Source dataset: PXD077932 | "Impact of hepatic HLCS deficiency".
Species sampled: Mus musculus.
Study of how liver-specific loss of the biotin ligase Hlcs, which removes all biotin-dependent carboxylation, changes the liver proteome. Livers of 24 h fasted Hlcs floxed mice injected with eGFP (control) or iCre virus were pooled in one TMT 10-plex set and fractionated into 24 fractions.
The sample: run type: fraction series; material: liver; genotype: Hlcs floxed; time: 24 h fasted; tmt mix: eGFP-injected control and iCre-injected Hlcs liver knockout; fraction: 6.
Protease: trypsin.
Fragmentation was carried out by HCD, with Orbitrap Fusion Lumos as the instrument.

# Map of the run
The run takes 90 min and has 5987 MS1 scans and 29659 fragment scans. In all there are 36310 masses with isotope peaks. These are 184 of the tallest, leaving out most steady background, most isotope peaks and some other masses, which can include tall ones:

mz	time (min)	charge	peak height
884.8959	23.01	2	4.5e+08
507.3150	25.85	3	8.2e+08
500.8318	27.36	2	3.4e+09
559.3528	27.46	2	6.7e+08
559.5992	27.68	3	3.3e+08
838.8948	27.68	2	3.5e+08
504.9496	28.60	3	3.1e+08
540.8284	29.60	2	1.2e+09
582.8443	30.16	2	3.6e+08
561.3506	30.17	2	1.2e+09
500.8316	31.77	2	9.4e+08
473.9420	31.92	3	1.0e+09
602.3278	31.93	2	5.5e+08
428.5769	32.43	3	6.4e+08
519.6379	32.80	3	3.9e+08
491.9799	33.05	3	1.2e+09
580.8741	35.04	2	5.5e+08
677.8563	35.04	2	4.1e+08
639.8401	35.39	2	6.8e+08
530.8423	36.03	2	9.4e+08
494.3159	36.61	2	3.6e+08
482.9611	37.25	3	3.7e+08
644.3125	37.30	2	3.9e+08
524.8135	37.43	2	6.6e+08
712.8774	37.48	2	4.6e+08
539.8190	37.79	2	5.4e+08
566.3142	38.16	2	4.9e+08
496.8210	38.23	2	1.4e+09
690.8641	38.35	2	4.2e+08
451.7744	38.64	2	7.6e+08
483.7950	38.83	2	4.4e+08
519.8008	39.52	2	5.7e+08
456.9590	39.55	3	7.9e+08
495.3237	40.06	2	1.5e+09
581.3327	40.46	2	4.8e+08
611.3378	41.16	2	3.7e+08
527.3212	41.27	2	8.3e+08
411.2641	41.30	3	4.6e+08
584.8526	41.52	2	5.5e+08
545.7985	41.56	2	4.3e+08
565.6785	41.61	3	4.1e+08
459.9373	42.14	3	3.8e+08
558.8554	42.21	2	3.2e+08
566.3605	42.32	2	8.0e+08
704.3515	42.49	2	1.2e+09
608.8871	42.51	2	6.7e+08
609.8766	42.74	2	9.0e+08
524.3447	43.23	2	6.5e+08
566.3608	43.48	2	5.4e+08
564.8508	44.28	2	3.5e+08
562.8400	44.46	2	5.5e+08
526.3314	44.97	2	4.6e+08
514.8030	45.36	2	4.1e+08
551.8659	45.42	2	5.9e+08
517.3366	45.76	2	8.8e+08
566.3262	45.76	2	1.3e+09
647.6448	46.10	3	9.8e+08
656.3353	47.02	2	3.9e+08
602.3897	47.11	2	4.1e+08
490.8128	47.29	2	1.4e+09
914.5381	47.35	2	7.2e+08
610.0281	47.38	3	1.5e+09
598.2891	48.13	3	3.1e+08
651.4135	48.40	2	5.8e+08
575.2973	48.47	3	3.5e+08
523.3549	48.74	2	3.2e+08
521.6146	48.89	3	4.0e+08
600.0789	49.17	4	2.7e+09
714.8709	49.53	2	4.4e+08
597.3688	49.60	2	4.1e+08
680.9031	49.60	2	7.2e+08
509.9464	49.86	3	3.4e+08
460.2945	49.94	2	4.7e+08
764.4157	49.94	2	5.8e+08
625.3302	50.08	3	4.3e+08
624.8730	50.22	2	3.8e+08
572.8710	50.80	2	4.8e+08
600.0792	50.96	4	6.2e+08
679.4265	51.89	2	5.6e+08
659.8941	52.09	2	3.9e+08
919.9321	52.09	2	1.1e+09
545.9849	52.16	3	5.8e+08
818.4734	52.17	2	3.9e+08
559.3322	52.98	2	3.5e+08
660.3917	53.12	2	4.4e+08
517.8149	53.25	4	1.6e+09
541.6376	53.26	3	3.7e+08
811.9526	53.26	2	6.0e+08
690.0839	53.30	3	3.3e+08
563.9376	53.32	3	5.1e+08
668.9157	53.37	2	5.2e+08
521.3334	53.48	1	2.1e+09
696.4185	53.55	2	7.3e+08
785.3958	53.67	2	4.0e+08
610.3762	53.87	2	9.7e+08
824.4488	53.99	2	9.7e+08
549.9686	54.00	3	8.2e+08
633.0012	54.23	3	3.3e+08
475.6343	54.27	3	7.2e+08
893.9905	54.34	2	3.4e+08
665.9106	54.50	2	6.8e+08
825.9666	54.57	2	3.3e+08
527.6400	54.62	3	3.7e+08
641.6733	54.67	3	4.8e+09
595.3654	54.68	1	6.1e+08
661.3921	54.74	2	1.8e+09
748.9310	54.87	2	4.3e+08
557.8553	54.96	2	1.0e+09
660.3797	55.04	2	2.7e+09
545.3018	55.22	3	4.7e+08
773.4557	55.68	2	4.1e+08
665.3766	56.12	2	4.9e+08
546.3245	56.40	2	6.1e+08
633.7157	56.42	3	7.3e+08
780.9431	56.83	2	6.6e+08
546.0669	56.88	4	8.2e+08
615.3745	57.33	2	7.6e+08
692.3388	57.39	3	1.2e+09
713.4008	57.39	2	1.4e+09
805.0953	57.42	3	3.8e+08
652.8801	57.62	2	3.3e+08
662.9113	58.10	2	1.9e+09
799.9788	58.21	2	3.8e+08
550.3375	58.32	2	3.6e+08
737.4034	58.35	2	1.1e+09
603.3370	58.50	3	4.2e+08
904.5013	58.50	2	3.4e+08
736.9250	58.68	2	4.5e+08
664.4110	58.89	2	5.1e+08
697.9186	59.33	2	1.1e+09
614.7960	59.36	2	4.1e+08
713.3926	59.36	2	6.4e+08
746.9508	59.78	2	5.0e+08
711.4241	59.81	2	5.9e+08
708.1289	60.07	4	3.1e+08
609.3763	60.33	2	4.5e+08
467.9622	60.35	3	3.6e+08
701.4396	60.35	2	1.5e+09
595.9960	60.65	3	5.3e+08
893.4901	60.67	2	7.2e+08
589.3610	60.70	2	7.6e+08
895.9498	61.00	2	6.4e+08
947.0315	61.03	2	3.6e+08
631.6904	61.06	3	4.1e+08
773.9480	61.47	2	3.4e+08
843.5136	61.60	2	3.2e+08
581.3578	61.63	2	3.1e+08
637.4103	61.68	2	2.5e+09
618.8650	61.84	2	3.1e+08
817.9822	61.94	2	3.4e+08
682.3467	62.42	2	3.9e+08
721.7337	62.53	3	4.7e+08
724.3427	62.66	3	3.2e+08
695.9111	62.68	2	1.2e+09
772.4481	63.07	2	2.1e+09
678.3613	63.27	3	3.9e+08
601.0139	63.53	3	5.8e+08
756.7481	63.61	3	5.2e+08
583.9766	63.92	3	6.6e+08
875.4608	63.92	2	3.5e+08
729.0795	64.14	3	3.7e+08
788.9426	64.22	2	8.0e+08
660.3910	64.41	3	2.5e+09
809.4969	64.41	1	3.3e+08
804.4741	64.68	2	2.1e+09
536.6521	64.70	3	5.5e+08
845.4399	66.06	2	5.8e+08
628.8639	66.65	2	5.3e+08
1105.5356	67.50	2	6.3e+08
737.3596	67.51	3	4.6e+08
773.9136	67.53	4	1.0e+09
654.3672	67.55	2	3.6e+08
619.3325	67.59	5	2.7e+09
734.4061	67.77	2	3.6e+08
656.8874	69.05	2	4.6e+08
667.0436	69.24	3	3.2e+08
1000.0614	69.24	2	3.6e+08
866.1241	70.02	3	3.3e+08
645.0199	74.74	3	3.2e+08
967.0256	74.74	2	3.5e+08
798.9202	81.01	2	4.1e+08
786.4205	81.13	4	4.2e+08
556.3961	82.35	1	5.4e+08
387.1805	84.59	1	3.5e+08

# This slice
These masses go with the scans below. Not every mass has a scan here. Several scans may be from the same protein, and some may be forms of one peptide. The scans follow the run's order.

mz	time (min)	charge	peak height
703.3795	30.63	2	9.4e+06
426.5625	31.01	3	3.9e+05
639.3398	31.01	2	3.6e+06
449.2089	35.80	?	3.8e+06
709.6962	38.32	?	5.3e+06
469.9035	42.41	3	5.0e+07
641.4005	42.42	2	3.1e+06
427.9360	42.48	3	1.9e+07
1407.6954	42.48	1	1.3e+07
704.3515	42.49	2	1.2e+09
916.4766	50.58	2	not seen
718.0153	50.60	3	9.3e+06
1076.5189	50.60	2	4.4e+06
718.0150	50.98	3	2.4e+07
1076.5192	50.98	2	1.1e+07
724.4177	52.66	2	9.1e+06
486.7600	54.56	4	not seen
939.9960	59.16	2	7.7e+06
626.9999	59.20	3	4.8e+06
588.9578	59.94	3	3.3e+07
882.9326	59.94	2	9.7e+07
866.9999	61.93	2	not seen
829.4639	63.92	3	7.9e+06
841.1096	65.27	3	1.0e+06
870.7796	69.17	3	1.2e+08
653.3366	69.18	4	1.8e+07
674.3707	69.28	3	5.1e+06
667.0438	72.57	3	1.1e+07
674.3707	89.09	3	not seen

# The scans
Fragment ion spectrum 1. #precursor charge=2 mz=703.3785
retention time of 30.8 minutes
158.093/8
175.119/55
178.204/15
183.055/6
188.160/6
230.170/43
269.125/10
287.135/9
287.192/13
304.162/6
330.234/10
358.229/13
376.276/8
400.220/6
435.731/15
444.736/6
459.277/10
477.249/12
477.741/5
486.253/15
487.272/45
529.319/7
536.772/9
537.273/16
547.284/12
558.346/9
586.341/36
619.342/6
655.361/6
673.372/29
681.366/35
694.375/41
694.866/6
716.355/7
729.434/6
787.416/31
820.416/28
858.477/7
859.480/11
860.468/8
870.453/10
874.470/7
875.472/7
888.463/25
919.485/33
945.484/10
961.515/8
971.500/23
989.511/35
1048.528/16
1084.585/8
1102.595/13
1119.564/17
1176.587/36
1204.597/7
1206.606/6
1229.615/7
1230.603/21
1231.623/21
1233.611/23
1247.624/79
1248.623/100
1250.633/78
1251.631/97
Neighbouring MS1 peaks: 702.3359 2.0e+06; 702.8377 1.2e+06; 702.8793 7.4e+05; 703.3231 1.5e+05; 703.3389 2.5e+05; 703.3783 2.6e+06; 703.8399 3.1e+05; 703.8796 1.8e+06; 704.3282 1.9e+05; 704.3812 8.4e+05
Candidate peptides:
  (+229.16)-GAEVSNTTLER (99%)
Identified fragments:
m/z 175.119: y1
m/z 487.272: b3
m/z 230.170: whole tag
m/z 694.375: prec-H2O^2
m/z 586.341: b4
m/z 989.511: b8
m/z 919.485: y8
m/z 787.416: b6
m/z 673.372: b5
m/z 820.416: y7
m/z 888.463: b7
m/z 971.500: b8-H2O
m/z 1119.564: y10
m/z 1048.528: y9
m/z 358.229: b2
m/z 287.192: b1
m/z 1102.595: b9
m/z 330.234: a2
m/z 459.277: a3
m/z 870.453: b7-H2O
m/z 558.346: a4
m/z 287.135: y2-NH3
m/z 158.093: y1-NH3
m/z 961.515: a8
m/z 860.468: a7
m/z 1084.585: b9-H2O
m/z 716.355: y6-NH3
m/z 400.220: y3-NH3
m/z 619.342: y5
m/z 694.866: prec-NH3^2
m/z 655.361: b5-H2O
m/z 304.162: y2

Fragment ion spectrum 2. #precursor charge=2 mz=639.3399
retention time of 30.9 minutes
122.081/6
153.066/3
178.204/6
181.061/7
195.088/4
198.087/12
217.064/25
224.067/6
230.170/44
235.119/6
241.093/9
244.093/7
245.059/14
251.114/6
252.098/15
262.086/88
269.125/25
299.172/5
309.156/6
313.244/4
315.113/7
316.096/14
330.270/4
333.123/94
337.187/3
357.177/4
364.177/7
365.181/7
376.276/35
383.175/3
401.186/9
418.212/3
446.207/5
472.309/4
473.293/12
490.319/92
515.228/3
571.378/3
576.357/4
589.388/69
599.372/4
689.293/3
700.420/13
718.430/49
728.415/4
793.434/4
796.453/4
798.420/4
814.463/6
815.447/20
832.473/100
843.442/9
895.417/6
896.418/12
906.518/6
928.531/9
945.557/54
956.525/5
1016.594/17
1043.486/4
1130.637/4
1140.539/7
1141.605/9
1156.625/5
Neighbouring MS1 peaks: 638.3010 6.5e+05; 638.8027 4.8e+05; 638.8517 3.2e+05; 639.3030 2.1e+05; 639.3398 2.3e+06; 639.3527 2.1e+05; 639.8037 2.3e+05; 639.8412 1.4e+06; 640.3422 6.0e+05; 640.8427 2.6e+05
Candidate peptides:
  M(+15.99)NALNEVNK(+229.16) (99%)
Identified fragments:
m/z 832.473: y5
m/z 333.123: b3
m/z 490.319: y2
m/z 262.086: b2
m/z 589.388: y3
m/z 945.557: y6
m/z 718.430: y4
m/z 230.170: whole tag
m/z 376.276: y1
m/z 269.125: b3-CH4SO
m/z 815.447: y5-NH3
m/z 1016.594: y7
m/z 316.096: b3-NH3
m/z 245.059: b2-NH3
m/z 700.420: y4-H2O
m/z 473.293: y2-NH3
m/z 198.087: b2-CH4SO
m/z 928.531: y6-NH3
m/z 244.093: int NE
m/z 315.113: b3-H2O
m/z 814.463: y5-H2O
m/z 446.207: b4
m/z 299.172: int NAL
m/z 472.309: y2-H2O
m/z 357.177: int LNE
m/z 1130.637: y8
m/z 571.378: y3-H2O
m/z 418.212: a4
m/z 689.293: b6

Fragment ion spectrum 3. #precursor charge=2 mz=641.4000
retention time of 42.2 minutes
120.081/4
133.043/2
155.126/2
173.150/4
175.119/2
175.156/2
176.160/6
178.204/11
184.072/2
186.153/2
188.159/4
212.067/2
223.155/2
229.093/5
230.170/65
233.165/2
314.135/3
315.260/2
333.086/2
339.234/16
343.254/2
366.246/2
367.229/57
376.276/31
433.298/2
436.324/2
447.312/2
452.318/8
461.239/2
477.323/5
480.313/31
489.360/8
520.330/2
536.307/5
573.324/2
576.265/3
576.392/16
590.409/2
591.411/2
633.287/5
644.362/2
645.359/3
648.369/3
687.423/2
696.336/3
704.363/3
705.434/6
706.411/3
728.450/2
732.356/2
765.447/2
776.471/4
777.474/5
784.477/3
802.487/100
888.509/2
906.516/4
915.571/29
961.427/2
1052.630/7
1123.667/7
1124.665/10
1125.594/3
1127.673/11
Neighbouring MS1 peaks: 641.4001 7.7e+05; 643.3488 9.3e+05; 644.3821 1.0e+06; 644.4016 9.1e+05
Candidate peptides:
  (+229.16)-HLPESLK(+229.16) (99%)
Identified fragments:
m/z 802.487: y5
m/z 230.170: whole tag
m/z 367.229: b1
m/z 480.313: b2
m/z 376.276: y1
m/z 915.571: y6
m/z 576.392: y3
m/z 339.234: a1
m/z 452.318: a2
m/z 489.360: y2
m/z 705.434: y4
m/z 706.411: b4
m/z 784.477: y5-H2O
m/z 314.135: int PES
m/z 687.423: y4-H2O
m/z 888.509: b6-H2O

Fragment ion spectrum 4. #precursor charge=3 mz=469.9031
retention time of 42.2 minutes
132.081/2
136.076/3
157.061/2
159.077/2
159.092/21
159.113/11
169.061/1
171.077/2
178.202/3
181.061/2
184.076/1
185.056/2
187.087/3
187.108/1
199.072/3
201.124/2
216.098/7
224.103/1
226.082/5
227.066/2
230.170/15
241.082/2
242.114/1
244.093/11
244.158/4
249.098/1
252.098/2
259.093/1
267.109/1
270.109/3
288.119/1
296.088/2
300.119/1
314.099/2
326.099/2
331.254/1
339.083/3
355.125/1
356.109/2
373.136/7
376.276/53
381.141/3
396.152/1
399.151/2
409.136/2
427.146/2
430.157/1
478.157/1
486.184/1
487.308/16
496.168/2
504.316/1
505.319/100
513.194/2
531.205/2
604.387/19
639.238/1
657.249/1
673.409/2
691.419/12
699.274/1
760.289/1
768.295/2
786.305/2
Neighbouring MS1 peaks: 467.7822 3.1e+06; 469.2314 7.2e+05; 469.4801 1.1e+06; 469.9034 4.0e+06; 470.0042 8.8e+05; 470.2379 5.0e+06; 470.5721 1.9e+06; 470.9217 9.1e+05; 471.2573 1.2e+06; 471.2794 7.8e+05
Candidate peptides:
  NEEGTWSVEK(+229.16) (99%)
Identified fragments:
m/z 505.319: y2
m/z 376.276: y1
m/z 159.092: Imm-W
m/z 604.387: y3
m/z 487.308: y2-H2O
m/z 230.170: whole tag
m/z 691.419: y4
m/z 244.093: b2
m/z 159.113: int SV-CO
m/z 216.098: a2
m/z 373.136: b3
m/z 226.082: b2-H2O
m/z 244.158: y2-H2O^2
m/z 270.109: int EGT-H2O
m/z 227.066: b2-NH3
m/z 241.082: int EE-H2O
m/z 513.194: b5-H2O
m/z 673.409: y4-H2O
m/z 356.109: b3-NH3
m/z 159.077: int GT
m/z 786.305: b7-H2O
m/z 531.205: b5
m/z 355.125: b3-H2O
m/z 430.157: b4
m/z 187.108: int SV
m/z 699.274: b6-H2O
m/z 288.119: int EGT
m/z 259.093: int EE

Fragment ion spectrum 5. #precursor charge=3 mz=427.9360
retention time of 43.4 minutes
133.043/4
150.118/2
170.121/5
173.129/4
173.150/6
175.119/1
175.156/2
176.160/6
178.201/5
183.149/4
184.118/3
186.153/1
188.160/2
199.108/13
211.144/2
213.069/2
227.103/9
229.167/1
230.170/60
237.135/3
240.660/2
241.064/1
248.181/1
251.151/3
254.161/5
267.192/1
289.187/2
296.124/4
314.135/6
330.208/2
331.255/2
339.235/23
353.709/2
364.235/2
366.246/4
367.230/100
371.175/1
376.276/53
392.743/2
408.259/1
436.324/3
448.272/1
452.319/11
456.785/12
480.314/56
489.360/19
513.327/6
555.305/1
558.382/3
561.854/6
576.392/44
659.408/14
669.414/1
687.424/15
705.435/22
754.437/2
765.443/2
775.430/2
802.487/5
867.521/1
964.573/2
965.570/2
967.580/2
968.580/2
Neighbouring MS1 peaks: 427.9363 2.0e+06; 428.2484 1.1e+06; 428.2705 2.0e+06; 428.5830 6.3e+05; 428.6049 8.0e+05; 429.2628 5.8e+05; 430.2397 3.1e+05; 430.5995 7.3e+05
Same neutral mass as scan 3, in a different charge state. The peaks in common include scan 3's b1, b2, y1, y2, y3, y4 and y5.
Candidate peptides:
  (+229.16)-HLPESLK(+229.16) (99%)
Identified fragments:
m/z 367.230: b1
m/z 230.170: whole tag
m/z 480.314: b2
m/z 376.276: y1
m/z 576.392: y3
m/z 339.235: a1
m/z 705.435: y4
m/z 489.360: y2
m/z 687.424: y4-H2O
m/z 199.108: int PE-CO
m/z 452.319: a2
m/z 227.103: int PE
m/z 314.135: int PES
m/z 802.487: y5
m/z 296.124: int PES-H2O
m/z 183.149: int LP-CO
m/z 184.118: b1^2
m/z 558.382: y3-H2O
m/z 775.430: b5-H2O
m/z 353.709: b4^2
m/z 289.187: b3^2
m/z 240.660: b2^2
m/z 211.144: int LP
m/z 392.743: y5-H2O^2

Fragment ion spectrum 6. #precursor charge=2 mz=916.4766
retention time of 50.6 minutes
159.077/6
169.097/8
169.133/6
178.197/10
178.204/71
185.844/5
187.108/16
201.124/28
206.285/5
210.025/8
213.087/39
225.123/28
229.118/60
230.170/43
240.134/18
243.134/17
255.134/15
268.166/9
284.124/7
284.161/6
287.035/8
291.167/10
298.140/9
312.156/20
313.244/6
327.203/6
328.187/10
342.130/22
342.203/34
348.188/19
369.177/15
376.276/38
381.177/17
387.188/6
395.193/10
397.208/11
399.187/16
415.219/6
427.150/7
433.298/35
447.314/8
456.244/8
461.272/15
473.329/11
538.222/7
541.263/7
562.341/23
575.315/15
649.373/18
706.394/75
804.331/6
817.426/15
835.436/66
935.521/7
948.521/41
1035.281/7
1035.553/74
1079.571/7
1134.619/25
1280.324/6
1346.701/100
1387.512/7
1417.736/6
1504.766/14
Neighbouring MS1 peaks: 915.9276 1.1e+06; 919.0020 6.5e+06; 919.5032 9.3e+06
Candidate peptides:
  VEVSAPDVSIEGSEGK(+229.16) (99%)
Identified fragments:
m/z 1346.701: y11
m/z 706.394: y5
m/z 1035.553: y8
m/z 835.436: y6
m/z 229.118: b2
m/z 230.170: whole tag
m/z 948.521: y7
m/z 213.087: int PD
m/z 376.276: y1
m/z 433.298: y2
m/z 201.124: a2
m/z 225.123: int IE-H2O
m/z 1134.619: y9
m/z 562.341: y3
m/z 312.156: int PDV
m/z 649.373: y4
m/z 243.134: int IE
m/z 399.187: int PDVS
m/z 187.108: int VS
m/z 817.426: y6-H2O
m/z 1504.766: y13
m/z 397.208: b4-H2O
m/z 328.187: b3
m/z 169.097: int AP
m/z 284.124: int APD
m/z 1417.736: y12
m/z 415.219: b4
m/z 387.188: int EVSA
m/z 159.077: int SA

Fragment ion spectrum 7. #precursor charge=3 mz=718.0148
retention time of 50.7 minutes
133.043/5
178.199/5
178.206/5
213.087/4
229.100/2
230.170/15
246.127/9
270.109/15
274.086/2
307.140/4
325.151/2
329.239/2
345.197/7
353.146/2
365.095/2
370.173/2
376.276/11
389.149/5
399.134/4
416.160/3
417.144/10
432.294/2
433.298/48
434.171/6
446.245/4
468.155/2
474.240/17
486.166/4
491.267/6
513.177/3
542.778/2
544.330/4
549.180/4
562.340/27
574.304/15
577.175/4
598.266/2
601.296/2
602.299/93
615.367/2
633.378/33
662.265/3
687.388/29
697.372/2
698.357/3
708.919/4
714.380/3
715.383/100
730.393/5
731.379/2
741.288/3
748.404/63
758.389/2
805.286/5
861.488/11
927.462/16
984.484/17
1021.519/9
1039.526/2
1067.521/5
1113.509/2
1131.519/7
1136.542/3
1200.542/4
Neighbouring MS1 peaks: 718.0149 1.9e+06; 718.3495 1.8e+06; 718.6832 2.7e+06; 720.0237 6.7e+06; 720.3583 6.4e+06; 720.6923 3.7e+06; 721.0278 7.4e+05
Candidate peptides:
  (+229.16)-DEQIPDGM(+15.99)C(+57.02)IDAEGK(+229.16) (99%)
Identified fragments:
m/z 715.383: b4
m/z 602.299: b3
m/z 748.404: y5
m/z 433.298: y2
m/z 633.378: y4
m/z 687.388: a4
m/z 562.340: y3
m/z 984.484: b7
m/z 474.240: b2
m/z 927.462: b6
m/z 230.170: whole tag
m/z 270.109: int PDG
m/z 574.304: a3
m/z 861.488: y6
m/z 376.276: y1
m/z 417.144: int PDGM(+15.99)
m/z 1021.519: y7
m/z 1131.519: b8
m/z 345.197: b1
m/z 389.149: int C(+57.02)ID
m/z 730.393: y5-H2O
m/z 1067.521: b8-CH4SO
m/z 133.043: Imm-C(cam)
m/z 213.087: int PD
m/z 446.245: a2
m/z 544.330: y3-H2O
m/z 577.175: int PDGM(+15.99)C(+57.02)
m/z 698.357: b4-NH3
m/z 697.372: b4-H2O
m/z 615.367: y4-H2O
m/z 1113.509: b8-H2O
m/z 731.379: y5-NH3
m/z 365.095: int GM(+15.99)C(+57.02)

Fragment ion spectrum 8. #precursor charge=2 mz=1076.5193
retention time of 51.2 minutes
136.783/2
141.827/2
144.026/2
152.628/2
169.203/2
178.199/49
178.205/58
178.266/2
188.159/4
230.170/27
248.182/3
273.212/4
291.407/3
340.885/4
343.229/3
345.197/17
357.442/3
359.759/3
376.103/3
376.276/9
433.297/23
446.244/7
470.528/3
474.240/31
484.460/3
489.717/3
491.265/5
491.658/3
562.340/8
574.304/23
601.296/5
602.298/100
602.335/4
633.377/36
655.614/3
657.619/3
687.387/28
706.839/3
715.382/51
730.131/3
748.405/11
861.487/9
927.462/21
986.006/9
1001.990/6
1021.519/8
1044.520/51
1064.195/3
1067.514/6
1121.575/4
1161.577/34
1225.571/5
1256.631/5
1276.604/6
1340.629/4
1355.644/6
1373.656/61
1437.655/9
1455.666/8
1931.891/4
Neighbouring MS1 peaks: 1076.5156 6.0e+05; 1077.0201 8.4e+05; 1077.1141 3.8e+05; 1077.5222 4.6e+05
The same neutral mass as scan 7, in a different charge state and at about the same time. The peaks in common include that scan's b6, y1, y2, y3, y4, y5, y6 and y7.
Candidate peptides:
  (+229.16)-DEQIPDGM(+15.99)C(+57.02)IDAEGK(+229.16) (99%)
Identified fragments:
m/z 602.298: b3
m/z 1373.656: y11-CH4SO
m/z 715.382: b4
m/z 1044.520: prec-CH4SO^2
m/z 633.377: y4
m/z 1161.577: y9-CH4SO
m/z 474.240: b2
m/z 687.387: a4
m/z 230.170: whole tag
m/z 433.297: y2
m/z 574.304: a3
m/z 927.462: b6
m/z 345.197: b1
m/z 748.405: y5
m/z 376.276: y1
m/z 861.487: y6
m/z 1437.655: y11
m/z 1455.666: b11-CH4SO
m/z 562.340: y3
m/z 1021.519: y7
m/z 446.244: a2
m/z 1276.604: y10-CH4SO
m/z 1067.514: prec-H2O^2
m/z 1225.571: y9
m/z 1340.629: b10-CH4SO

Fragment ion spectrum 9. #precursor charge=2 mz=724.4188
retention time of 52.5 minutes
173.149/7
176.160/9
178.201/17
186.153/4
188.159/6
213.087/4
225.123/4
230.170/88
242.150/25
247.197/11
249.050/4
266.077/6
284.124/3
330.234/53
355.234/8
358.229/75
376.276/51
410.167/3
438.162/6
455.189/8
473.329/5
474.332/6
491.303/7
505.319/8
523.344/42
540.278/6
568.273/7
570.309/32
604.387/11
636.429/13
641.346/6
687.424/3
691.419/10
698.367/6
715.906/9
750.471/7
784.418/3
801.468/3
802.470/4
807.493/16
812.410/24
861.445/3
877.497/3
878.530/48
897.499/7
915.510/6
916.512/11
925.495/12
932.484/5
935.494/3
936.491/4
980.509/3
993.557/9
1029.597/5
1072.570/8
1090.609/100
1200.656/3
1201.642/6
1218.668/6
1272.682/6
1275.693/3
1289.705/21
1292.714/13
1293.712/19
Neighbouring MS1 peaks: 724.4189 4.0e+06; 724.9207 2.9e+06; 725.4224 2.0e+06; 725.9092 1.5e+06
Candidate peptides:
  (+229.16)-QPDAGNIFK(+229.16) (99%)
Identified fragments:
m/z 1090.609: y8
m/z 230.170: whole tag
m/z 358.229: b1
m/z 330.234: a1
m/z 376.276: y1
m/z 878.530: y6
m/z 523.344: y2
m/z 570.309: b3
m/z 812.410: b6
m/z 807.493: y5
m/z 636.429: y3
m/z 925.495: b7
m/z 715.906: prec-NH3^2
m/z 993.557: y7
m/z 455.189: int PDAGN
m/z 1072.570: b8
m/z 750.471: y4
m/z 568.273: int PDAGNI
m/z 897.499: a7
m/z 698.367: b5
m/z 641.346: b4
m/z 213.087: int PD
m/z 784.418: a6
m/z 284.124: int PDA

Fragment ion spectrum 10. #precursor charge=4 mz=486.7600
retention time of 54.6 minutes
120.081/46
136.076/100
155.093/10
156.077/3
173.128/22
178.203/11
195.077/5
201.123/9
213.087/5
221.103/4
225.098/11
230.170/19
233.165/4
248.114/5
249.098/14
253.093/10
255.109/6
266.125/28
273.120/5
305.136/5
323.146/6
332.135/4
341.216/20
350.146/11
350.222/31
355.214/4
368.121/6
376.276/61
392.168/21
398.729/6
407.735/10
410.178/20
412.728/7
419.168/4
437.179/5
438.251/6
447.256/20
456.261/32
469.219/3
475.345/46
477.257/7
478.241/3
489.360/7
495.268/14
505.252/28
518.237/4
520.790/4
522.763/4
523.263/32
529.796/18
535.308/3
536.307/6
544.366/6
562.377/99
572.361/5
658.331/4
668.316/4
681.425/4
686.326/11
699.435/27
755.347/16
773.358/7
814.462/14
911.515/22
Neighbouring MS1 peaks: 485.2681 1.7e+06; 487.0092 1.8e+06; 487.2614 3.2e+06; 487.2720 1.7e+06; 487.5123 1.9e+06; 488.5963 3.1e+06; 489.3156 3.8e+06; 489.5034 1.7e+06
Candidate peptides:
  HQGSLYSLFPDHSVK(+229.16) (99%)
Identified fragments:
m/z 136.076: Imm-Y
m/z 562.377: y3
m/z 376.276: y1
m/z 120.081: Imm-F
m/z 475.345: y2
m/z 523.263: b5
m/z 456.261: y6^2
m/z 350.222: y4^2
m/z 505.252: b5-H2O
m/z 266.125: b2
m/z 699.435: y4
m/z 911.515: y6
m/z 173.128: int SL-CO
m/z 392.168: b4-H2O
m/z 447.256: y6-H2O^2
m/z 410.178: b4
m/z 341.216: y4-H2O^2
m/z 230.170: whole tag
m/z 529.796: y7^2
m/z 755.347: b7-H2O
m/z 495.268: a5
m/z 814.462: y5
m/z 249.098: b2-NH3
m/z 350.146: int PDH
m/z 225.098: int HS
m/z 686.326: b6
m/z 407.735: y5^2
m/z 253.093: int DH
m/z 201.123: int SL
m/z 773.358: b7
m/z 544.366: y3-H2O
m/z 398.729: y5-H2O^2
m/z 323.146: b3
m/z 255.109: int QGS-H2O
m/z 437.179: int PDHS
m/z 248.114: b2-H2O
m/z 213.087: int PD
m/z 305.136: b3-H2O
m/z 273.120: int QGS
m/z 658.331: a6
m/z 520.790: y7-H2O^2
m/z 668.316: b6-H2O
m/z 681.425: y4-H2O

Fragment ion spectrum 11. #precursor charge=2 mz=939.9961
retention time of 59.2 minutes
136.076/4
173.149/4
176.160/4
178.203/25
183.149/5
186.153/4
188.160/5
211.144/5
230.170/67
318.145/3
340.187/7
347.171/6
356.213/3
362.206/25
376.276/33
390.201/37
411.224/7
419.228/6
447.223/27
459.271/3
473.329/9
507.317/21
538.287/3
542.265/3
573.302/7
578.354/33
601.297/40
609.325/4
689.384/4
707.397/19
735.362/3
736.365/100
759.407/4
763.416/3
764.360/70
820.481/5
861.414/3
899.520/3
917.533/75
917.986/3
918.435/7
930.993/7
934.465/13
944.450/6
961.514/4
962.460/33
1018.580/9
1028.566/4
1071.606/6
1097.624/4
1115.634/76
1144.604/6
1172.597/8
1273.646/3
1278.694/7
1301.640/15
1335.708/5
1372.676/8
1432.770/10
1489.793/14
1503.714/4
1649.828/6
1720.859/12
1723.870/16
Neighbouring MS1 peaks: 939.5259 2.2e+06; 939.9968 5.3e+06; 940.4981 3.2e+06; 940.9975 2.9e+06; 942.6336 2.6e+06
Candidate peptides:
  (+229.16)-C(+57.02)GPGYPTPLEAMK(+229.16) (99%)
Identified fragments:
m/z 736.365: a5
m/z 1115.634: y8
m/z 917.533: y6
m/z 764.360: b5
m/z 230.170: whole tag
m/z 601.297: b4
m/z 390.201: b1
m/z 376.276: y1
m/z 962.460: b7
m/z 578.354: y3
m/z 447.223: b2
m/z 362.206: a1
m/z 507.317: y2
m/z 707.397: y4
m/z 1301.640: b10
m/z 1489.793: y12
m/z 934.465: a7
m/z 1432.770: y11
m/z 1018.580: y7
m/z 1172.597: b9
m/z 1372.676: b11
m/z 340.187: int PLE
m/z 573.302: a4
m/z 411.224: int PLEA
m/z 1278.694: y9
m/z 930.993: prec-H2O^2
m/z 1144.604: a9
m/z 944.450: b7-H2O
m/z 419.228: a2
m/z 211.144: int PL
m/z 1335.708: y10
m/z 183.149: int PL-CO
m/z 820.481: y5
m/z 136.076: Imm-Y
m/z 1097.624: y8-H2O
m/z 609.325: int PTPLEA
m/z 1503.714: b12
m/z 689.384: y4-H2O
m/z 899.520: y6-H2O
m/z 538.287: int PTPLE
m/z 861.414: b6
m/z 318.145: int PGY
m/z 459.271: y6^2
m/z 542.265: int PLEAM
m/z 1273.646: a10

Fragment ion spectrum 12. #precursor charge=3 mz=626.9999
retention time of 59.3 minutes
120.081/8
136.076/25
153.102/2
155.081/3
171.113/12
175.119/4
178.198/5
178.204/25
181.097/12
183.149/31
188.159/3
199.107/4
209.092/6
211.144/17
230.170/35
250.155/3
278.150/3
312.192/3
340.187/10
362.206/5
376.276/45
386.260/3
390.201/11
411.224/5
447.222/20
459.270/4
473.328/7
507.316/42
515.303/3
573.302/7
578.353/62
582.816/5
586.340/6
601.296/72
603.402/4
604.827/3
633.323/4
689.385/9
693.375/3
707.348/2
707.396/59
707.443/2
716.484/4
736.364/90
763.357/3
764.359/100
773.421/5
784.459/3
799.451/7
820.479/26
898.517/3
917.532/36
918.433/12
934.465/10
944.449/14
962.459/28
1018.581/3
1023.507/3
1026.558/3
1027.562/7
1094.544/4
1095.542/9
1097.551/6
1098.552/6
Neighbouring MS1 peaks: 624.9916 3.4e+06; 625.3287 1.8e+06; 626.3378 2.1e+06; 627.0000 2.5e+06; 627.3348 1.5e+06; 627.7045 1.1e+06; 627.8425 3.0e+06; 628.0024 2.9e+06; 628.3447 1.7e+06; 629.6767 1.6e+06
The same neutral mass as scan 11, in a different charge state and at about the same time. Shared peaks include that scan's y1, y2, y3, y4, y5, y6, y6^2 and y7.
Candidate peptides:
  (+229.16)-C(+57.02)GPGYPTPLEAMK(+229.16) (99%)
Identified fragments:
m/z 764.359: b5
m/z 736.364: a5
m/z 601.296: b4
m/z 578.353: y3
m/z 707.396: y4
m/z 376.276: y1
m/z 507.316: y2
m/z 917.532: y6
m/z 230.170: whole tag
m/z 183.149: int PL-CO
m/z 962.459: b7
m/z 820.479: y5
m/z 136.076: Imm-Y
m/z 447.222: b2
m/z 211.144: int PL
m/z 944.449: b7-H2O
m/z 181.097: int PT-H2O
m/z 171.113: int PT-CO
m/z 390.201: b1
m/z 934.465: a7
m/z 340.187: int PLE
m/z 689.385: y4-H2O
m/z 573.302: a4
m/z 362.206: a1
m/z 411.224: int PLEA
m/z 199.107: int PT
m/z 459.270: y6^2
m/z 312.192: int TPL
m/z 1018.581: y7
m/z 155.081: int GP
Probably co-isolated: (+229.16)-DLQVNVEHLVQK(+229.16), charge 3, m/z 627.37; its peaks: b3 586.340, y3 603.402, y4 716.484, b5 799.451, b6 898.517, b7 1027.562

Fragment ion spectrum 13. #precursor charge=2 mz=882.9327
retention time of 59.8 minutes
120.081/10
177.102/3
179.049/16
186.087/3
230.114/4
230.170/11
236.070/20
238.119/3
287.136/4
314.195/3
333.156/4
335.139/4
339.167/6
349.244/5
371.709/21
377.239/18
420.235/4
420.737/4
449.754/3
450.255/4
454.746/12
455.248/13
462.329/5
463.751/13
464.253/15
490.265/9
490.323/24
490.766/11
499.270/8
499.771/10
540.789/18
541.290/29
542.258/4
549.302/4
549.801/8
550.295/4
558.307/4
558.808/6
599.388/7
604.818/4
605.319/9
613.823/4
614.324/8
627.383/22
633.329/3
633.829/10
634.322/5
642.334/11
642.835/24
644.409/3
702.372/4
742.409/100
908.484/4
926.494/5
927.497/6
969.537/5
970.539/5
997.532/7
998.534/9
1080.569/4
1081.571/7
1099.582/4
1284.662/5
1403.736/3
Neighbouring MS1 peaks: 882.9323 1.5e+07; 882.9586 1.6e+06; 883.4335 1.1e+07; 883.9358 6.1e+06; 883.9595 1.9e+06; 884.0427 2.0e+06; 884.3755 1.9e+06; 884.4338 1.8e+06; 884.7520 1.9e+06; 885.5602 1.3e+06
Candidate peptides:
  (+229.16)-FLHDPSATQGFVGC(+57.02) (99%)
Identified fragments:
m/z 742.409: b4
m/z 490.323: b2
m/z 627.383: b3
m/z 236.070: y2
m/z 377.239: b1
m/z 540.789: b8-H2O^2
m/z 179.049: y1
m/z 230.170: whole tag
m/z 490.766: b7-H2O^2 M+1
m/z 642.334: b10^2
m/z 120.081: Imm-F
m/z 490.265: b7-H2O^2
m/z 499.270: b7^2
m/z 599.388: a3
m/z 997.532: b7
m/z 927.497: b6 M+1
m/z 926.494: b6
m/z 970.539: a7 M+1
m/z 462.329: a2
m/z 349.244: a1
m/z 969.537: a7
m/z 230.114: int TQ
m/z 604.818: b9-H2O^2
m/z 287.136: int TQG
m/z 613.823: b9^2
m/z 1080.569: b8-H2O
m/z 335.139: y3
m/z 908.484: b6-H2O
m/z 542.258: int PSATQG
m/z 333.156: int QGF
m/z 633.329: b10-H2O^2
m/z 186.087: int QG

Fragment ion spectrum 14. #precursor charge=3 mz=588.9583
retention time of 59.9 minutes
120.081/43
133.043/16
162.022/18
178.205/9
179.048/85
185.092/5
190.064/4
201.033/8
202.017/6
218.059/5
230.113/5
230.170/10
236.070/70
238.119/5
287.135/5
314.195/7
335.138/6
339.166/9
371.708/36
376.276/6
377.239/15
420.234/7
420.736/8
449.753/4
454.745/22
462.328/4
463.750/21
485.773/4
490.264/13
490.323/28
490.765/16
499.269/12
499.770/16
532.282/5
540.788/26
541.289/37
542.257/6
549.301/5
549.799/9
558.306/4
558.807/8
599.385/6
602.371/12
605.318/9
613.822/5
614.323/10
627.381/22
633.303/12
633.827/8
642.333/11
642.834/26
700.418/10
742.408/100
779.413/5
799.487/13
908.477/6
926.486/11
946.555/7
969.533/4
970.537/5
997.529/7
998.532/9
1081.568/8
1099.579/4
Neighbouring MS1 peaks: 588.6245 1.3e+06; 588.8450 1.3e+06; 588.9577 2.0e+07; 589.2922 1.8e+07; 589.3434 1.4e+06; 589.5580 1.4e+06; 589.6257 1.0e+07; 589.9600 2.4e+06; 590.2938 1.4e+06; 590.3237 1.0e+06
The same neutral mass as scan 13, at another charge and at about the same time. Shared peaks include scan 13's b6, b7, b7^2, b9^2, b10^2, y1, y2 and y3.
Candidate peptides:
  (+229.16)-FLHDPSATQGFVGC(+57.02) (99%)
Identified fragments:
m/z 742.408: b4
m/z 179.048: y1
m/z 236.070: y2
m/z 120.081: Imm-F
m/z 371.708: b4^2
m/z 490.323: b2
m/z 540.788: b8-H2O^2
m/z 627.381: b3
m/z 454.745: b6-H2O^2
m/z 463.750: b6^2
m/z 133.043: Imm-C(cam)
m/z 377.239: b1
m/z 490.264: b7-H2O^2
m/z 499.269: b7^2
m/z 926.486: b6
m/z 642.333: b10^2
m/z 230.170: whole tag
m/z 998.532: b7 M+1
m/z 997.529: b7
m/z 314.195: b3^2
m/z 420.234: b5^2
m/z 335.138: y3
m/z 599.385: a3
m/z 908.477: b6-H2O
m/z 542.257: int PSATQG
m/z 287.135: int TQG
m/z 230.113: int TQ
m/z 613.822: b9^2
m/z 970.537: a7 M+1
m/z 218.059: y2-H2O
m/z 185.092: int PS
m/z 969.533: a7
m/z 462.328: a2

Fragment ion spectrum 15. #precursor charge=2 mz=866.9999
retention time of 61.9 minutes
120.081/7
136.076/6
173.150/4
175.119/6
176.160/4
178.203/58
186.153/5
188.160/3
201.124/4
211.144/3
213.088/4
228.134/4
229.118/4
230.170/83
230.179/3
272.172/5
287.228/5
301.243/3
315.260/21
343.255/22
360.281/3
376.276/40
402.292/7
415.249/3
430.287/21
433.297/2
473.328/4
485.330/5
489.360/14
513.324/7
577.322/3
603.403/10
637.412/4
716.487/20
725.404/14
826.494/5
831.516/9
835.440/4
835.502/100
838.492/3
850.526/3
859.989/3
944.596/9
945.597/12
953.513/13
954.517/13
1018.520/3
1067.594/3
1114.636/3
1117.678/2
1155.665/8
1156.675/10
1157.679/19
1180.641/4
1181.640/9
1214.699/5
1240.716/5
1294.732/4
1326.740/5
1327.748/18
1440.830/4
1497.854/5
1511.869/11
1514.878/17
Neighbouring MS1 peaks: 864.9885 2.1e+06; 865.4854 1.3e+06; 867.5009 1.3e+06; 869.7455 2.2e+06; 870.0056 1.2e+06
Candidate peptides: no reliable match

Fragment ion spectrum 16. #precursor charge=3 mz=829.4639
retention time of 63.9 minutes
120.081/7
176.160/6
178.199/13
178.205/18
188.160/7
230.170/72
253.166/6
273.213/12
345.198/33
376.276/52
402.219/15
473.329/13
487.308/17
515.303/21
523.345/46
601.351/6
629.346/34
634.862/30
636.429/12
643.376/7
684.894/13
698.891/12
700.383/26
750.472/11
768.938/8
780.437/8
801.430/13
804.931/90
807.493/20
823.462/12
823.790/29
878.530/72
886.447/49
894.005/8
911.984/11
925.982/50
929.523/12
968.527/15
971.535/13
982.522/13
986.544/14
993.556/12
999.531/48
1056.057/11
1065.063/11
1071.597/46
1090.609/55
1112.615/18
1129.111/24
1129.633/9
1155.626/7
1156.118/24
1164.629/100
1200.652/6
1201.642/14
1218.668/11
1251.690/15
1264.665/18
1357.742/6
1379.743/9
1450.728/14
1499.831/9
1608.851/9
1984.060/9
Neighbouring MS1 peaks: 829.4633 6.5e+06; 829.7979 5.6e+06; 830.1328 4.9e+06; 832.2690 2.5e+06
Relative to scan 9, the neutral mass is about 1038.55 Da heavier. The peaks in common include that scan's y1, y2, y3, y4, y5, y6, y7 and y8. Shifted by that mass: scan 9's b3 to 1608.851 (b13 here).
Candidate peptides:
  (+229.16)-DGLNAEGLLRQPDAGNIFK(+229.16) (99%)
Identified fragments:
m/z 804.931: b13^2
m/z 878.530: y6
m/z 230.170: whole tag
m/z 1090.609: y8
m/z 376.276: y1
m/z 925.982: b16^2
m/z 886.447: b7
m/z 999.531: b8
m/z 523.345: y2
m/z 1071.597: y18^2
m/z 629.346: b4
m/z 345.198: b1
m/z 634.862: b10^2
m/z 823.790: prec-NH3^3
m/z 700.383: b5
m/z 515.303: b3
m/z 807.493: y5
m/z 1112.615: b9
m/z 487.308: a3
m/z 402.219: b2
m/z 1251.690: b10-NH3
m/z 986.544: y16^2
m/z 1201.642: y9-NH3
m/z 982.522: b17^2
m/z 971.535: a8
m/z 929.523: y15^2
m/z 823.462: prec-H2O^3
m/z 636.429: y3
m/z 993.556: y7
m/z 698.891: b11^2
m/z 1056.057: b18^2
m/z 1218.668: y9
m/z 750.472: y4
m/z 1379.743: b11-NH3
m/z 1608.851: b13
m/z 894.005: y14^2
m/z 120.081: Imm-F
m/z 601.351: a4
m/z 1200.652: y9-H2O
m/z 1357.742: y10-NH3

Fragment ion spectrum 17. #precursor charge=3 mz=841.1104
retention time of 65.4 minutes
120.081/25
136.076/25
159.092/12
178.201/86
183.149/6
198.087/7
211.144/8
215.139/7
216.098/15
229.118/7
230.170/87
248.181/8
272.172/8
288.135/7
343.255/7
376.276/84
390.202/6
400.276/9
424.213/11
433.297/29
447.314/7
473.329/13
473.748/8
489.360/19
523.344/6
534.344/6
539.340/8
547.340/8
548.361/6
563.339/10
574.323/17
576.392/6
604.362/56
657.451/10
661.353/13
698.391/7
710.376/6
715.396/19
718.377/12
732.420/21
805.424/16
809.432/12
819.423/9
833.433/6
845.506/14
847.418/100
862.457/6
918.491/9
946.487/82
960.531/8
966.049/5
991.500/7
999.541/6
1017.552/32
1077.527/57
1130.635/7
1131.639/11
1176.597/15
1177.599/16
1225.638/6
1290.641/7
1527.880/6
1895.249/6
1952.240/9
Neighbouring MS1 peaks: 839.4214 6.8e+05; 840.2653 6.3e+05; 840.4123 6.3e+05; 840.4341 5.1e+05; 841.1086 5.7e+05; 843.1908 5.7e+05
Candidate peptides:
  (+229.16)-C(+57.02)LASGEVMVNTLGDLQGNGK(+229.16) (99%)
Identified fragments:
m/z 847.418: b6
m/z 230.170: whole tag
m/z 376.276: y1
m/z 946.487: b7
m/z 1077.527: b8
m/z 604.362: y4
m/z 1017.552: y8
m/z 433.297: y2
m/z 732.420: y5
m/z 715.396: y5-NH3
m/z 574.323: b3
m/z 1177.599: b9 M+1
m/z 216.098: int NT
m/z 1176.597: b9
m/z 845.506: y6
m/z 661.353: b4
m/z 718.377: b5
m/z 819.423: a6
m/z 918.491: a7
m/z 960.531: y7
m/z 547.340: y3
m/z 1130.635: y9
m/z 229.118: int EV
m/z 215.139: int TL
m/z 198.087: int NT-H2O
m/z 1290.641: b10
m/z 390.202: b1
m/z 999.541: y8-H2O

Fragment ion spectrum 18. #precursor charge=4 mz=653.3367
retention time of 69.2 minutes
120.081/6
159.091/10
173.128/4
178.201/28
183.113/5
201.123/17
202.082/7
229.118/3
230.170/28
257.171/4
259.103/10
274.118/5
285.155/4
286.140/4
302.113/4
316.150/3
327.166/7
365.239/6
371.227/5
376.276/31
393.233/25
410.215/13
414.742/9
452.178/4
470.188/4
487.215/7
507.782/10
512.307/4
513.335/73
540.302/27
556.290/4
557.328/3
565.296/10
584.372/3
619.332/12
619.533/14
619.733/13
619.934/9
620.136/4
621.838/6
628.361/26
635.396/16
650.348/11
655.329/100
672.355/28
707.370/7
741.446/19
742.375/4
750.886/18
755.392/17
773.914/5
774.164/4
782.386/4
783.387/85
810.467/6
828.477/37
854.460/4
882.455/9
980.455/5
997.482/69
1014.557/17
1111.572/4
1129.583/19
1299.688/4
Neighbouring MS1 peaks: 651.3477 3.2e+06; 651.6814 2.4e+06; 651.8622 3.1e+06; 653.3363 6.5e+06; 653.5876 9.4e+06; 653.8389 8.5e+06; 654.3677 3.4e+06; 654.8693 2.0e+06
Candidate peptides:
  (+229.16)-YFDQVDISNGLDWSLDHK(+229.16) (99%)
Identified fragments:
m/z 655.329: b3
m/z 783.387: b4
m/z 513.335: y2
m/z 997.482: b6
m/z 828.477: y5
m/z 376.276: y1
m/z 230.170: whole tag
m/z 540.302: b2
m/z 628.361: y3
m/z 393.233: b1
m/z 1129.583: y7
m/z 741.446: y4
m/z 750.886: y11^2
m/z 1014.557: y6
m/z 201.123: int IS
m/z 755.392: a4
m/z 650.348: y9^2
m/z 507.782: y6^2
m/z 565.296: y7^2
m/z 159.091: Imm-W
m/z 259.103: int SNG
m/z 882.455: b5
m/z 414.742: y5^2
m/z 707.370: y10^2
m/z 202.082: int SN
m/z 120.081: Imm-F
m/z 810.467: y5-H2O
m/z 621.838: y8^2
m/z 365.239: a1
m/z 183.113: int IS-H2O
m/z 980.455: b6-NH3
m/z 371.227: y4^2
m/z 274.118: int WS
m/z 1299.688: y9
m/z 257.171: y2^2
m/z 173.128: int IS-CO
m/z 286.140: int GLD
m/z 742.375: y11-NH3^2
m/z 1111.572: y7-H2O
m/z 302.113: int DW
m/z 556.290: y7-H2O^2
m/z 512.307: a2
m/z 285.155: int NGL
m/z 854.460: a5
m/z 229.118: int DI
m/z 316.150: int DIS

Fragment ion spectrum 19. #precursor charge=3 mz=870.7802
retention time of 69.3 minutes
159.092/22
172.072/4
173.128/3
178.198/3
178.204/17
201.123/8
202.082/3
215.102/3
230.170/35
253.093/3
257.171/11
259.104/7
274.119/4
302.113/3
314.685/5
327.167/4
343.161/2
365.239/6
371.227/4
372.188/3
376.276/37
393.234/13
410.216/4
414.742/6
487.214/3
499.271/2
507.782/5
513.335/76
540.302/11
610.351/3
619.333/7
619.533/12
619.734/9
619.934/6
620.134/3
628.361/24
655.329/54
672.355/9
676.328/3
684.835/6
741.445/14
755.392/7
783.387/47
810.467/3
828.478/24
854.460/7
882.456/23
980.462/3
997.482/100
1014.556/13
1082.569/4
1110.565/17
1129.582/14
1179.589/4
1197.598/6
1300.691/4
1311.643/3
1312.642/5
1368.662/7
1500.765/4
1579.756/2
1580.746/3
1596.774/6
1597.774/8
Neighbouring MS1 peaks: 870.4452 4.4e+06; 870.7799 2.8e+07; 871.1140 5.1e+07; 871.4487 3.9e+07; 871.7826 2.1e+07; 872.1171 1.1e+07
Same neutral mass as scan 18, in a different charge state and at about the same time. The peaks in common include that scan's y3, y4, y4^2, y5, y5^2, y6, y6^2 and y7.
Candidate peptides:
  (+229.16)-YFDQVDISNGLDWSLDHK(+229.16) (99%)
Identified fragments:
m/z 997.482: b6
m/z 513.335: y2
m/z 655.329: b3
m/z 783.387: b4
m/z 376.276: y1
m/z 230.170: whole tag
m/z 828.478: y5
m/z 628.361: y3
m/z 882.456: b5
m/z 159.092: Imm-W
m/z 1110.565: b7
m/z 741.445: y4
m/z 1129.582: y7
m/z 1014.556: y6
m/z 393.234: b1
m/z 540.302: b2
m/z 257.171: y2^2
m/z 201.123: int IS
m/z 1597.774: b12 M+1
m/z 1368.662: b10
m/z 755.392: a4
m/z 854.460: a5
m/z 259.104: int SNG
m/z 414.742: y5^2
m/z 1596.774: b12
m/z 365.239: a1
m/z 1197.598: b8
m/z 314.685: y3^2
m/z 1312.642: b9 M+1
m/z 507.782: y6^2
m/z 1179.589: b8-H2O
m/z 371.227: y4^2
m/z 274.119: int WS
m/z 172.072: int NG
m/z 1500.765: y11
m/z 1082.569: a7
m/z 202.082: int SN
m/z 1311.643: b9
m/z 215.102: int VD
m/z 810.467: y5-H2O
m/z 980.462: b6-NH3
m/z 173.128: int IS-CO
m/z 610.351: y3-H2O
m/z 1580.746: b12-NH3 M+1
m/z 253.093: int DH
m/z 372.188: int ISNG
m/z 302.113: int DW
m/z 343.161: int DQV
m/z 1579.756: b12-NH3
m/z 499.271: y6-NH3^2

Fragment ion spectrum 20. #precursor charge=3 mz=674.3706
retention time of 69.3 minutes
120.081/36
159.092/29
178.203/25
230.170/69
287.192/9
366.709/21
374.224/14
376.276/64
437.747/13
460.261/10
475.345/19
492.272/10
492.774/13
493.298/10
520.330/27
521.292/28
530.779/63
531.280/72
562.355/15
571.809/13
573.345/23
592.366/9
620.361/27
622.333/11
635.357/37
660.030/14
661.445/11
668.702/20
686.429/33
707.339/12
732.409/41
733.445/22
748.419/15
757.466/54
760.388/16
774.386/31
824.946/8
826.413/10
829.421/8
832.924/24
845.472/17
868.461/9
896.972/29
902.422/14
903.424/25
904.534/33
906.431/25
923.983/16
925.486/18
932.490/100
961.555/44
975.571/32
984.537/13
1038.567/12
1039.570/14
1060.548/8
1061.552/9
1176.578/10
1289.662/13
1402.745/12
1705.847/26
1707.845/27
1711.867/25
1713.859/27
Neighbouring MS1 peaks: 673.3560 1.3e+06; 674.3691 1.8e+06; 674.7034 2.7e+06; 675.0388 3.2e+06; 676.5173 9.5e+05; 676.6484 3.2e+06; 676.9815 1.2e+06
Candidate peptides:
  (+229.16)-GSFVLLDGETFEVK(+229.16) with a sodium ion in place of a proton (+21.982 Da); the site is not settled (90%)
Identified fragments:
m/z 531.280: y7^2 M+1
m/z 230.170: whole tag
m/z 376.276: y1
m/z 530.779: y7^2
m/z 961.555: b7
m/z 120.081: Imm-F
m/z 521.292: b3
m/z 620.361: b4
m/z 733.445: b5
m/z 668.702: prec-NH3^3
m/z 475.345: y2
m/z 374.224: b2
m/z 493.298: a3
m/z 592.366: a4
m/z 1061.552: y7 M+1
m/z 287.192: b1
m/z 1060.548: y7

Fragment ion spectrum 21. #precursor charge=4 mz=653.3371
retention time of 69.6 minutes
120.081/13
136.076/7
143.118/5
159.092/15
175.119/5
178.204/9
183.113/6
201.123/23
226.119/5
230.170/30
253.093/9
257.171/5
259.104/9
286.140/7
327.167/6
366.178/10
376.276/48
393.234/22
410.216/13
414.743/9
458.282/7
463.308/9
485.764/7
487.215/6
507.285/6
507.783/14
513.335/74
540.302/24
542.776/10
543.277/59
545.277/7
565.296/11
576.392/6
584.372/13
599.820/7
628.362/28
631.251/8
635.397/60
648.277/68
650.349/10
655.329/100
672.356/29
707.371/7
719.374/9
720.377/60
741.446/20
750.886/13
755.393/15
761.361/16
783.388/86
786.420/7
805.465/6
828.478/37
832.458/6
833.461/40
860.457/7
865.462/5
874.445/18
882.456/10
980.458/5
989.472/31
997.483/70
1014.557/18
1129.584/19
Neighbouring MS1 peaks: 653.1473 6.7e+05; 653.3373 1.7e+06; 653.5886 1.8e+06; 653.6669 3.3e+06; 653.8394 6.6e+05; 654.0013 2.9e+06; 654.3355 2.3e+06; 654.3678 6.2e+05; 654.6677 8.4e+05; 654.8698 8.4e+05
Same neutral mass as scan 19, at another charge and at about the same time. Recurring here: that scan's y2^2, y3, y4, y5, y5^2, y6, y6^2 and y7.
Candidate peptides:
  (+229.16)-YFDQVDISNGLDWSLDHK(+229.16) (99%)
Identified fragments:
m/z 655.329: b3
m/z 783.388: b4
m/z 513.335: y2
m/z 997.483: b6
m/z 376.276: y1
m/z 828.478: y5
m/z 230.170: whole tag
m/z 628.362: y3
m/z 540.302: b2
m/z 201.123: int IS
m/z 393.234: b1
m/z 741.446: y4
m/z 1129.584: y7
m/z 1014.557: y6
m/z 159.092: Imm-W
m/z 755.393: a4
m/z 507.783: y6^2
m/z 750.886: y11^2
m/z 120.081: Imm-F
m/z 565.296: y7^2
m/z 650.349: y9^2
m/z 882.456: b5
m/z 366.178: int LDH
m/z 414.743: y5^2
m/z 253.093: int DH
m/z 259.104: int SNG
m/z 286.140: int GLD
m/z 707.371: y10^2
m/z 136.076: Imm-Y
m/z 183.113: int IS-H2O
m/z 257.171: y2^2
m/z 980.458: b6-NH3
Probably co-isolated: (+229.16)-IDFDLHDLIPSC(+57.02)ER, charge 3, m/z 653.67; its peaks: y1 175.119, b2 458.282, y5 648.277, b4 720.377, y6 761.361, b5 833.461, y7 874.445, y8 989.472

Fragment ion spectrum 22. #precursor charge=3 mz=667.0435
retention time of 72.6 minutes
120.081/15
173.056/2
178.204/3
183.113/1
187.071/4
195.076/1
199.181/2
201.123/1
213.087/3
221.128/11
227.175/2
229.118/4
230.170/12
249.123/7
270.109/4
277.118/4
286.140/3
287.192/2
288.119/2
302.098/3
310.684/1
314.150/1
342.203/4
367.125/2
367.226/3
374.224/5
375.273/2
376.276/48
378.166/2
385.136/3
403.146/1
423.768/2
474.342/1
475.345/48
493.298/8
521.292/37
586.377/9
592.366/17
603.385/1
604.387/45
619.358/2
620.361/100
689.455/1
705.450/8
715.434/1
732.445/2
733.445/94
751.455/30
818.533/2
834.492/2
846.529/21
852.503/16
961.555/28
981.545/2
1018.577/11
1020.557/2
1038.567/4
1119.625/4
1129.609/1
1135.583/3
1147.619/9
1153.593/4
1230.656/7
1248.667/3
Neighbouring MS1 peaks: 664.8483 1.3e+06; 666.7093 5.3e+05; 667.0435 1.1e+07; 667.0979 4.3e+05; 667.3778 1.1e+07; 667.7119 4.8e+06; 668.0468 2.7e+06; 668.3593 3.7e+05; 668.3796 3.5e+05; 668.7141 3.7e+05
Against scan 20, the neutral mass is about 21.98 Da lighter. Recurring here: that scan's b1, b2, b3, b4, b5, b7, y1 and y2. Shifted by that mass: that scan's y7 to 1038.567.
Candidate peptides:
  (+229.16)-GSFVLLDGETFEVK(+229.16) (99%)
Identified fragments:
m/z 620.361: b4
m/z 733.445: b5
m/z 376.276: y1
m/z 475.345: y2
m/z 604.387: y3
m/z 521.292: b3
m/z 751.455: y4
m/z 961.555: b7
m/z 846.529: b6
m/z 592.366: a4
m/z 852.503: y5
m/z 120.081: Imm-F
m/z 230.170: whole tag
m/z 1018.577: b8
m/z 221.128: int TF-CO
m/z 1147.619: b9
m/z 586.377: y3-H2O
m/z 493.298: a3
m/z 705.450: a5
m/z 1230.656: b10-H2O
m/z 249.123: int TF
m/z 374.224: b2
m/z 277.118: int FE
m/z 1119.625: a9
m/z 1038.567: y7
m/z 229.118: int LD
m/z 1153.593: y8
m/z 342.203: int LLD
m/z 270.109: int GET-H2O
m/z 187.071: int GE
m/z 367.226: y4-H2O^2
m/z 286.140: int LDG
m/z 302.098: int DGE
m/z 1248.667: b10
m/z 1135.583: y8-H2O
m/z 818.533: a6
m/z 1020.557: y7-H2O
m/z 288.119: int GET
m/z 199.181: int LL-CO
m/z 981.545: y6
m/z 173.056: int DG
m/z 227.175: int LL
m/z 834.492: y5-H2O
m/z 378.166: int ETF
m/z 287.192: b1
m/z 201.123: int LD-CO
m/z 403.146: int DGET
m/z 1129.609: b9-H2O
m/z 715.434: b5-H2O

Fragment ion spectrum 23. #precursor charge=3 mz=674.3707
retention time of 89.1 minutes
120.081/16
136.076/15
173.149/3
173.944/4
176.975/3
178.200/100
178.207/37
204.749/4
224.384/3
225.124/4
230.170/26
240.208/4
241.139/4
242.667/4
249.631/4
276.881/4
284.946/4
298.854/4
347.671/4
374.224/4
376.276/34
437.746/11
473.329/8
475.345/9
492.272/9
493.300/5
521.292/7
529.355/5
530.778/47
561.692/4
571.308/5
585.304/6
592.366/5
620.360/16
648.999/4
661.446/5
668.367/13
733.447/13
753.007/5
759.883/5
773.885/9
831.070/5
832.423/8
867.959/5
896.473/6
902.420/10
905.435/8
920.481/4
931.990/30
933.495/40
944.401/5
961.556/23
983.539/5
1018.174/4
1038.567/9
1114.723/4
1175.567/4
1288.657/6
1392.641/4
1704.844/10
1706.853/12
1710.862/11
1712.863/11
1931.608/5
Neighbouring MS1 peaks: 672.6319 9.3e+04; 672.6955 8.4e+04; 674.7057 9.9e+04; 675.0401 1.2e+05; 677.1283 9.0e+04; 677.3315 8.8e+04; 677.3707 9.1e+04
Same precursor as scan 20, but 20 min later. A modification may sit on another residue here, which would move the fragments between the two sites. The peaks in common include that scan's b2, b3, b4, b5, y1 and y2.
Candidate peptides:
  (+229.16)-GSFVLLDGETFEVK(+229.16), carrying a sodium ion in place of a proton (+21.982 Da) at an undetermined site (90%)
Identified fragments:
m/z 376.276: y1
m/z 230.170: whole tag
m/z 120.081: Imm-F
m/z 620.360: b4
m/z 733.447: b5
m/z 668.367: prec-H2O^3
m/z 475.345: y2
m/z 1038.567: y7
m/z 521.292: b3
m/z 1288.657: y9
m/z 493.300: a3
m/z 592.366: a4
m/z 983.539: b7
m/z 867.959: y13^2
m/z 374.224: b2
m/z 1175.567: y8

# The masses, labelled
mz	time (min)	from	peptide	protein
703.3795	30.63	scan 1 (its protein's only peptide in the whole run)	(+229.16)-GAEVSNTTLER	Elac2 (rests on one peptide)
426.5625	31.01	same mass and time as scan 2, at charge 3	M(+15.99)NALNEVNK(+229.16)	Usp9x
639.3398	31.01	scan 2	M(+15.99)NALNEVNK(+229.16)	Usp9x
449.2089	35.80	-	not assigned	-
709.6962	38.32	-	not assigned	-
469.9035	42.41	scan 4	NEEGTWSVEK(+229.16)	Selenbp2
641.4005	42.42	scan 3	(+229.16)-HLPESLK(+229.16)	Keg1
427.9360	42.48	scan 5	(+229.16)-HLPESLK(+229.16)	Keg1
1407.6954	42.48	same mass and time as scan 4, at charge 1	NEEGTWSVEK(+229.16)	Selenbp2
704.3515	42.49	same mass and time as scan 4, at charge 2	NEEGTWSVEK(+229.16)	Selenbp2
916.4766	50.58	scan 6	VEVSAPDVSIEGSEGK(+229.16)	Ahnak
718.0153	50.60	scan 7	(+229.16)-DEQIPDGM(+15.99)C(+57.02)IDAEGK(+229.16)	Rgn
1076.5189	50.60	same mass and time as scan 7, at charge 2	(+229.16)-DEQIPDGM(+15.99)C(+57.02)IDAEGK(+229.16)	Rgn
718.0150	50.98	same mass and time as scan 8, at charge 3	(+229.16)-DEQIPDGM(+15.99)C(+57.02)IDAEGK(+229.16)	Rgn
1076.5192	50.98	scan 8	(+229.16)-DEQIPDGM(+15.99)C(+57.02)IDAEGK(+229.16)	Rgn
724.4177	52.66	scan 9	(+229.16)-QPDAGNIFK(+229.16)	Rgn
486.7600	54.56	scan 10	HQGSLYSLFPDHSVK(+229.16)	Rgn
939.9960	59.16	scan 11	(+229.16)-C(+57.02)GPGYPTPLEAMK(+229.16)	Selenbp2
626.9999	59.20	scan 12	(+229.16)-C(+57.02)GPGYPTPLEAMK(+229.16)	Selenbp2
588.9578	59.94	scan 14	(+229.16)-FLHDPSATQGFVGC(+57.02)	Selenbp2 (or a close relative)
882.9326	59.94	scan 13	(+229.16)-FLHDPSATQGFVGC(+57.02)	Selenbp2 (or a close relative)
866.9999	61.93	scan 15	not assigned	-
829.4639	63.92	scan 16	(+229.16)-DGLNAEGLLRQPDAGNIFK(+229.16)	Rgn
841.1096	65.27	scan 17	(+229.16)-C(+57.02)LASGEVMVNTLGDLQGNGK(+229.16)	Selenbp2
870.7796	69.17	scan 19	(+229.16)-YFDQVDISNGLDWSLDHK(+229.16)	Rgn
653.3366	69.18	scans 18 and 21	(+229.16)-YFDQVDISNGLDWSLDHK(+229.16)	Rgn
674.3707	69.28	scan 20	(+229.16)-GSFVLLDGETFEVK(+229.16) with a sodium ion in place of a proton (+21.982 Da); the site is not settled	Selenbp2 (or a close relative)
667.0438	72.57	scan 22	(+229.16)-GSFVLLDGETFEVK(+229.16)	Selenbp2 (or a close relative)
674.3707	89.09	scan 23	(+229.16)-GSFVLLDGETFEVK(+229.16) with a sodium ion in place of a proton (+21.982 Da) (unlocalised)	Selenbp2 (or a close relative)

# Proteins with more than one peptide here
- Scans 4, 11, 12, 13, 14, 17, 20, 22 and 23: 5 peptides of Selenium-binding protein 2 (Selenbp2, Q63836). These scans cover residues 8-20, 141-174, 255-268 and 280-289 of its 472 residues. 2 of the peptides could also come from a close relative.
- Scans 7, 8, 9, 10, 16, 18, 19 and 21: 5 peptides of Regucalcin (Rgn, Q64374). These scans cover residues 130-144, 146-163, 199-213 and 265-283 of its 299 residues.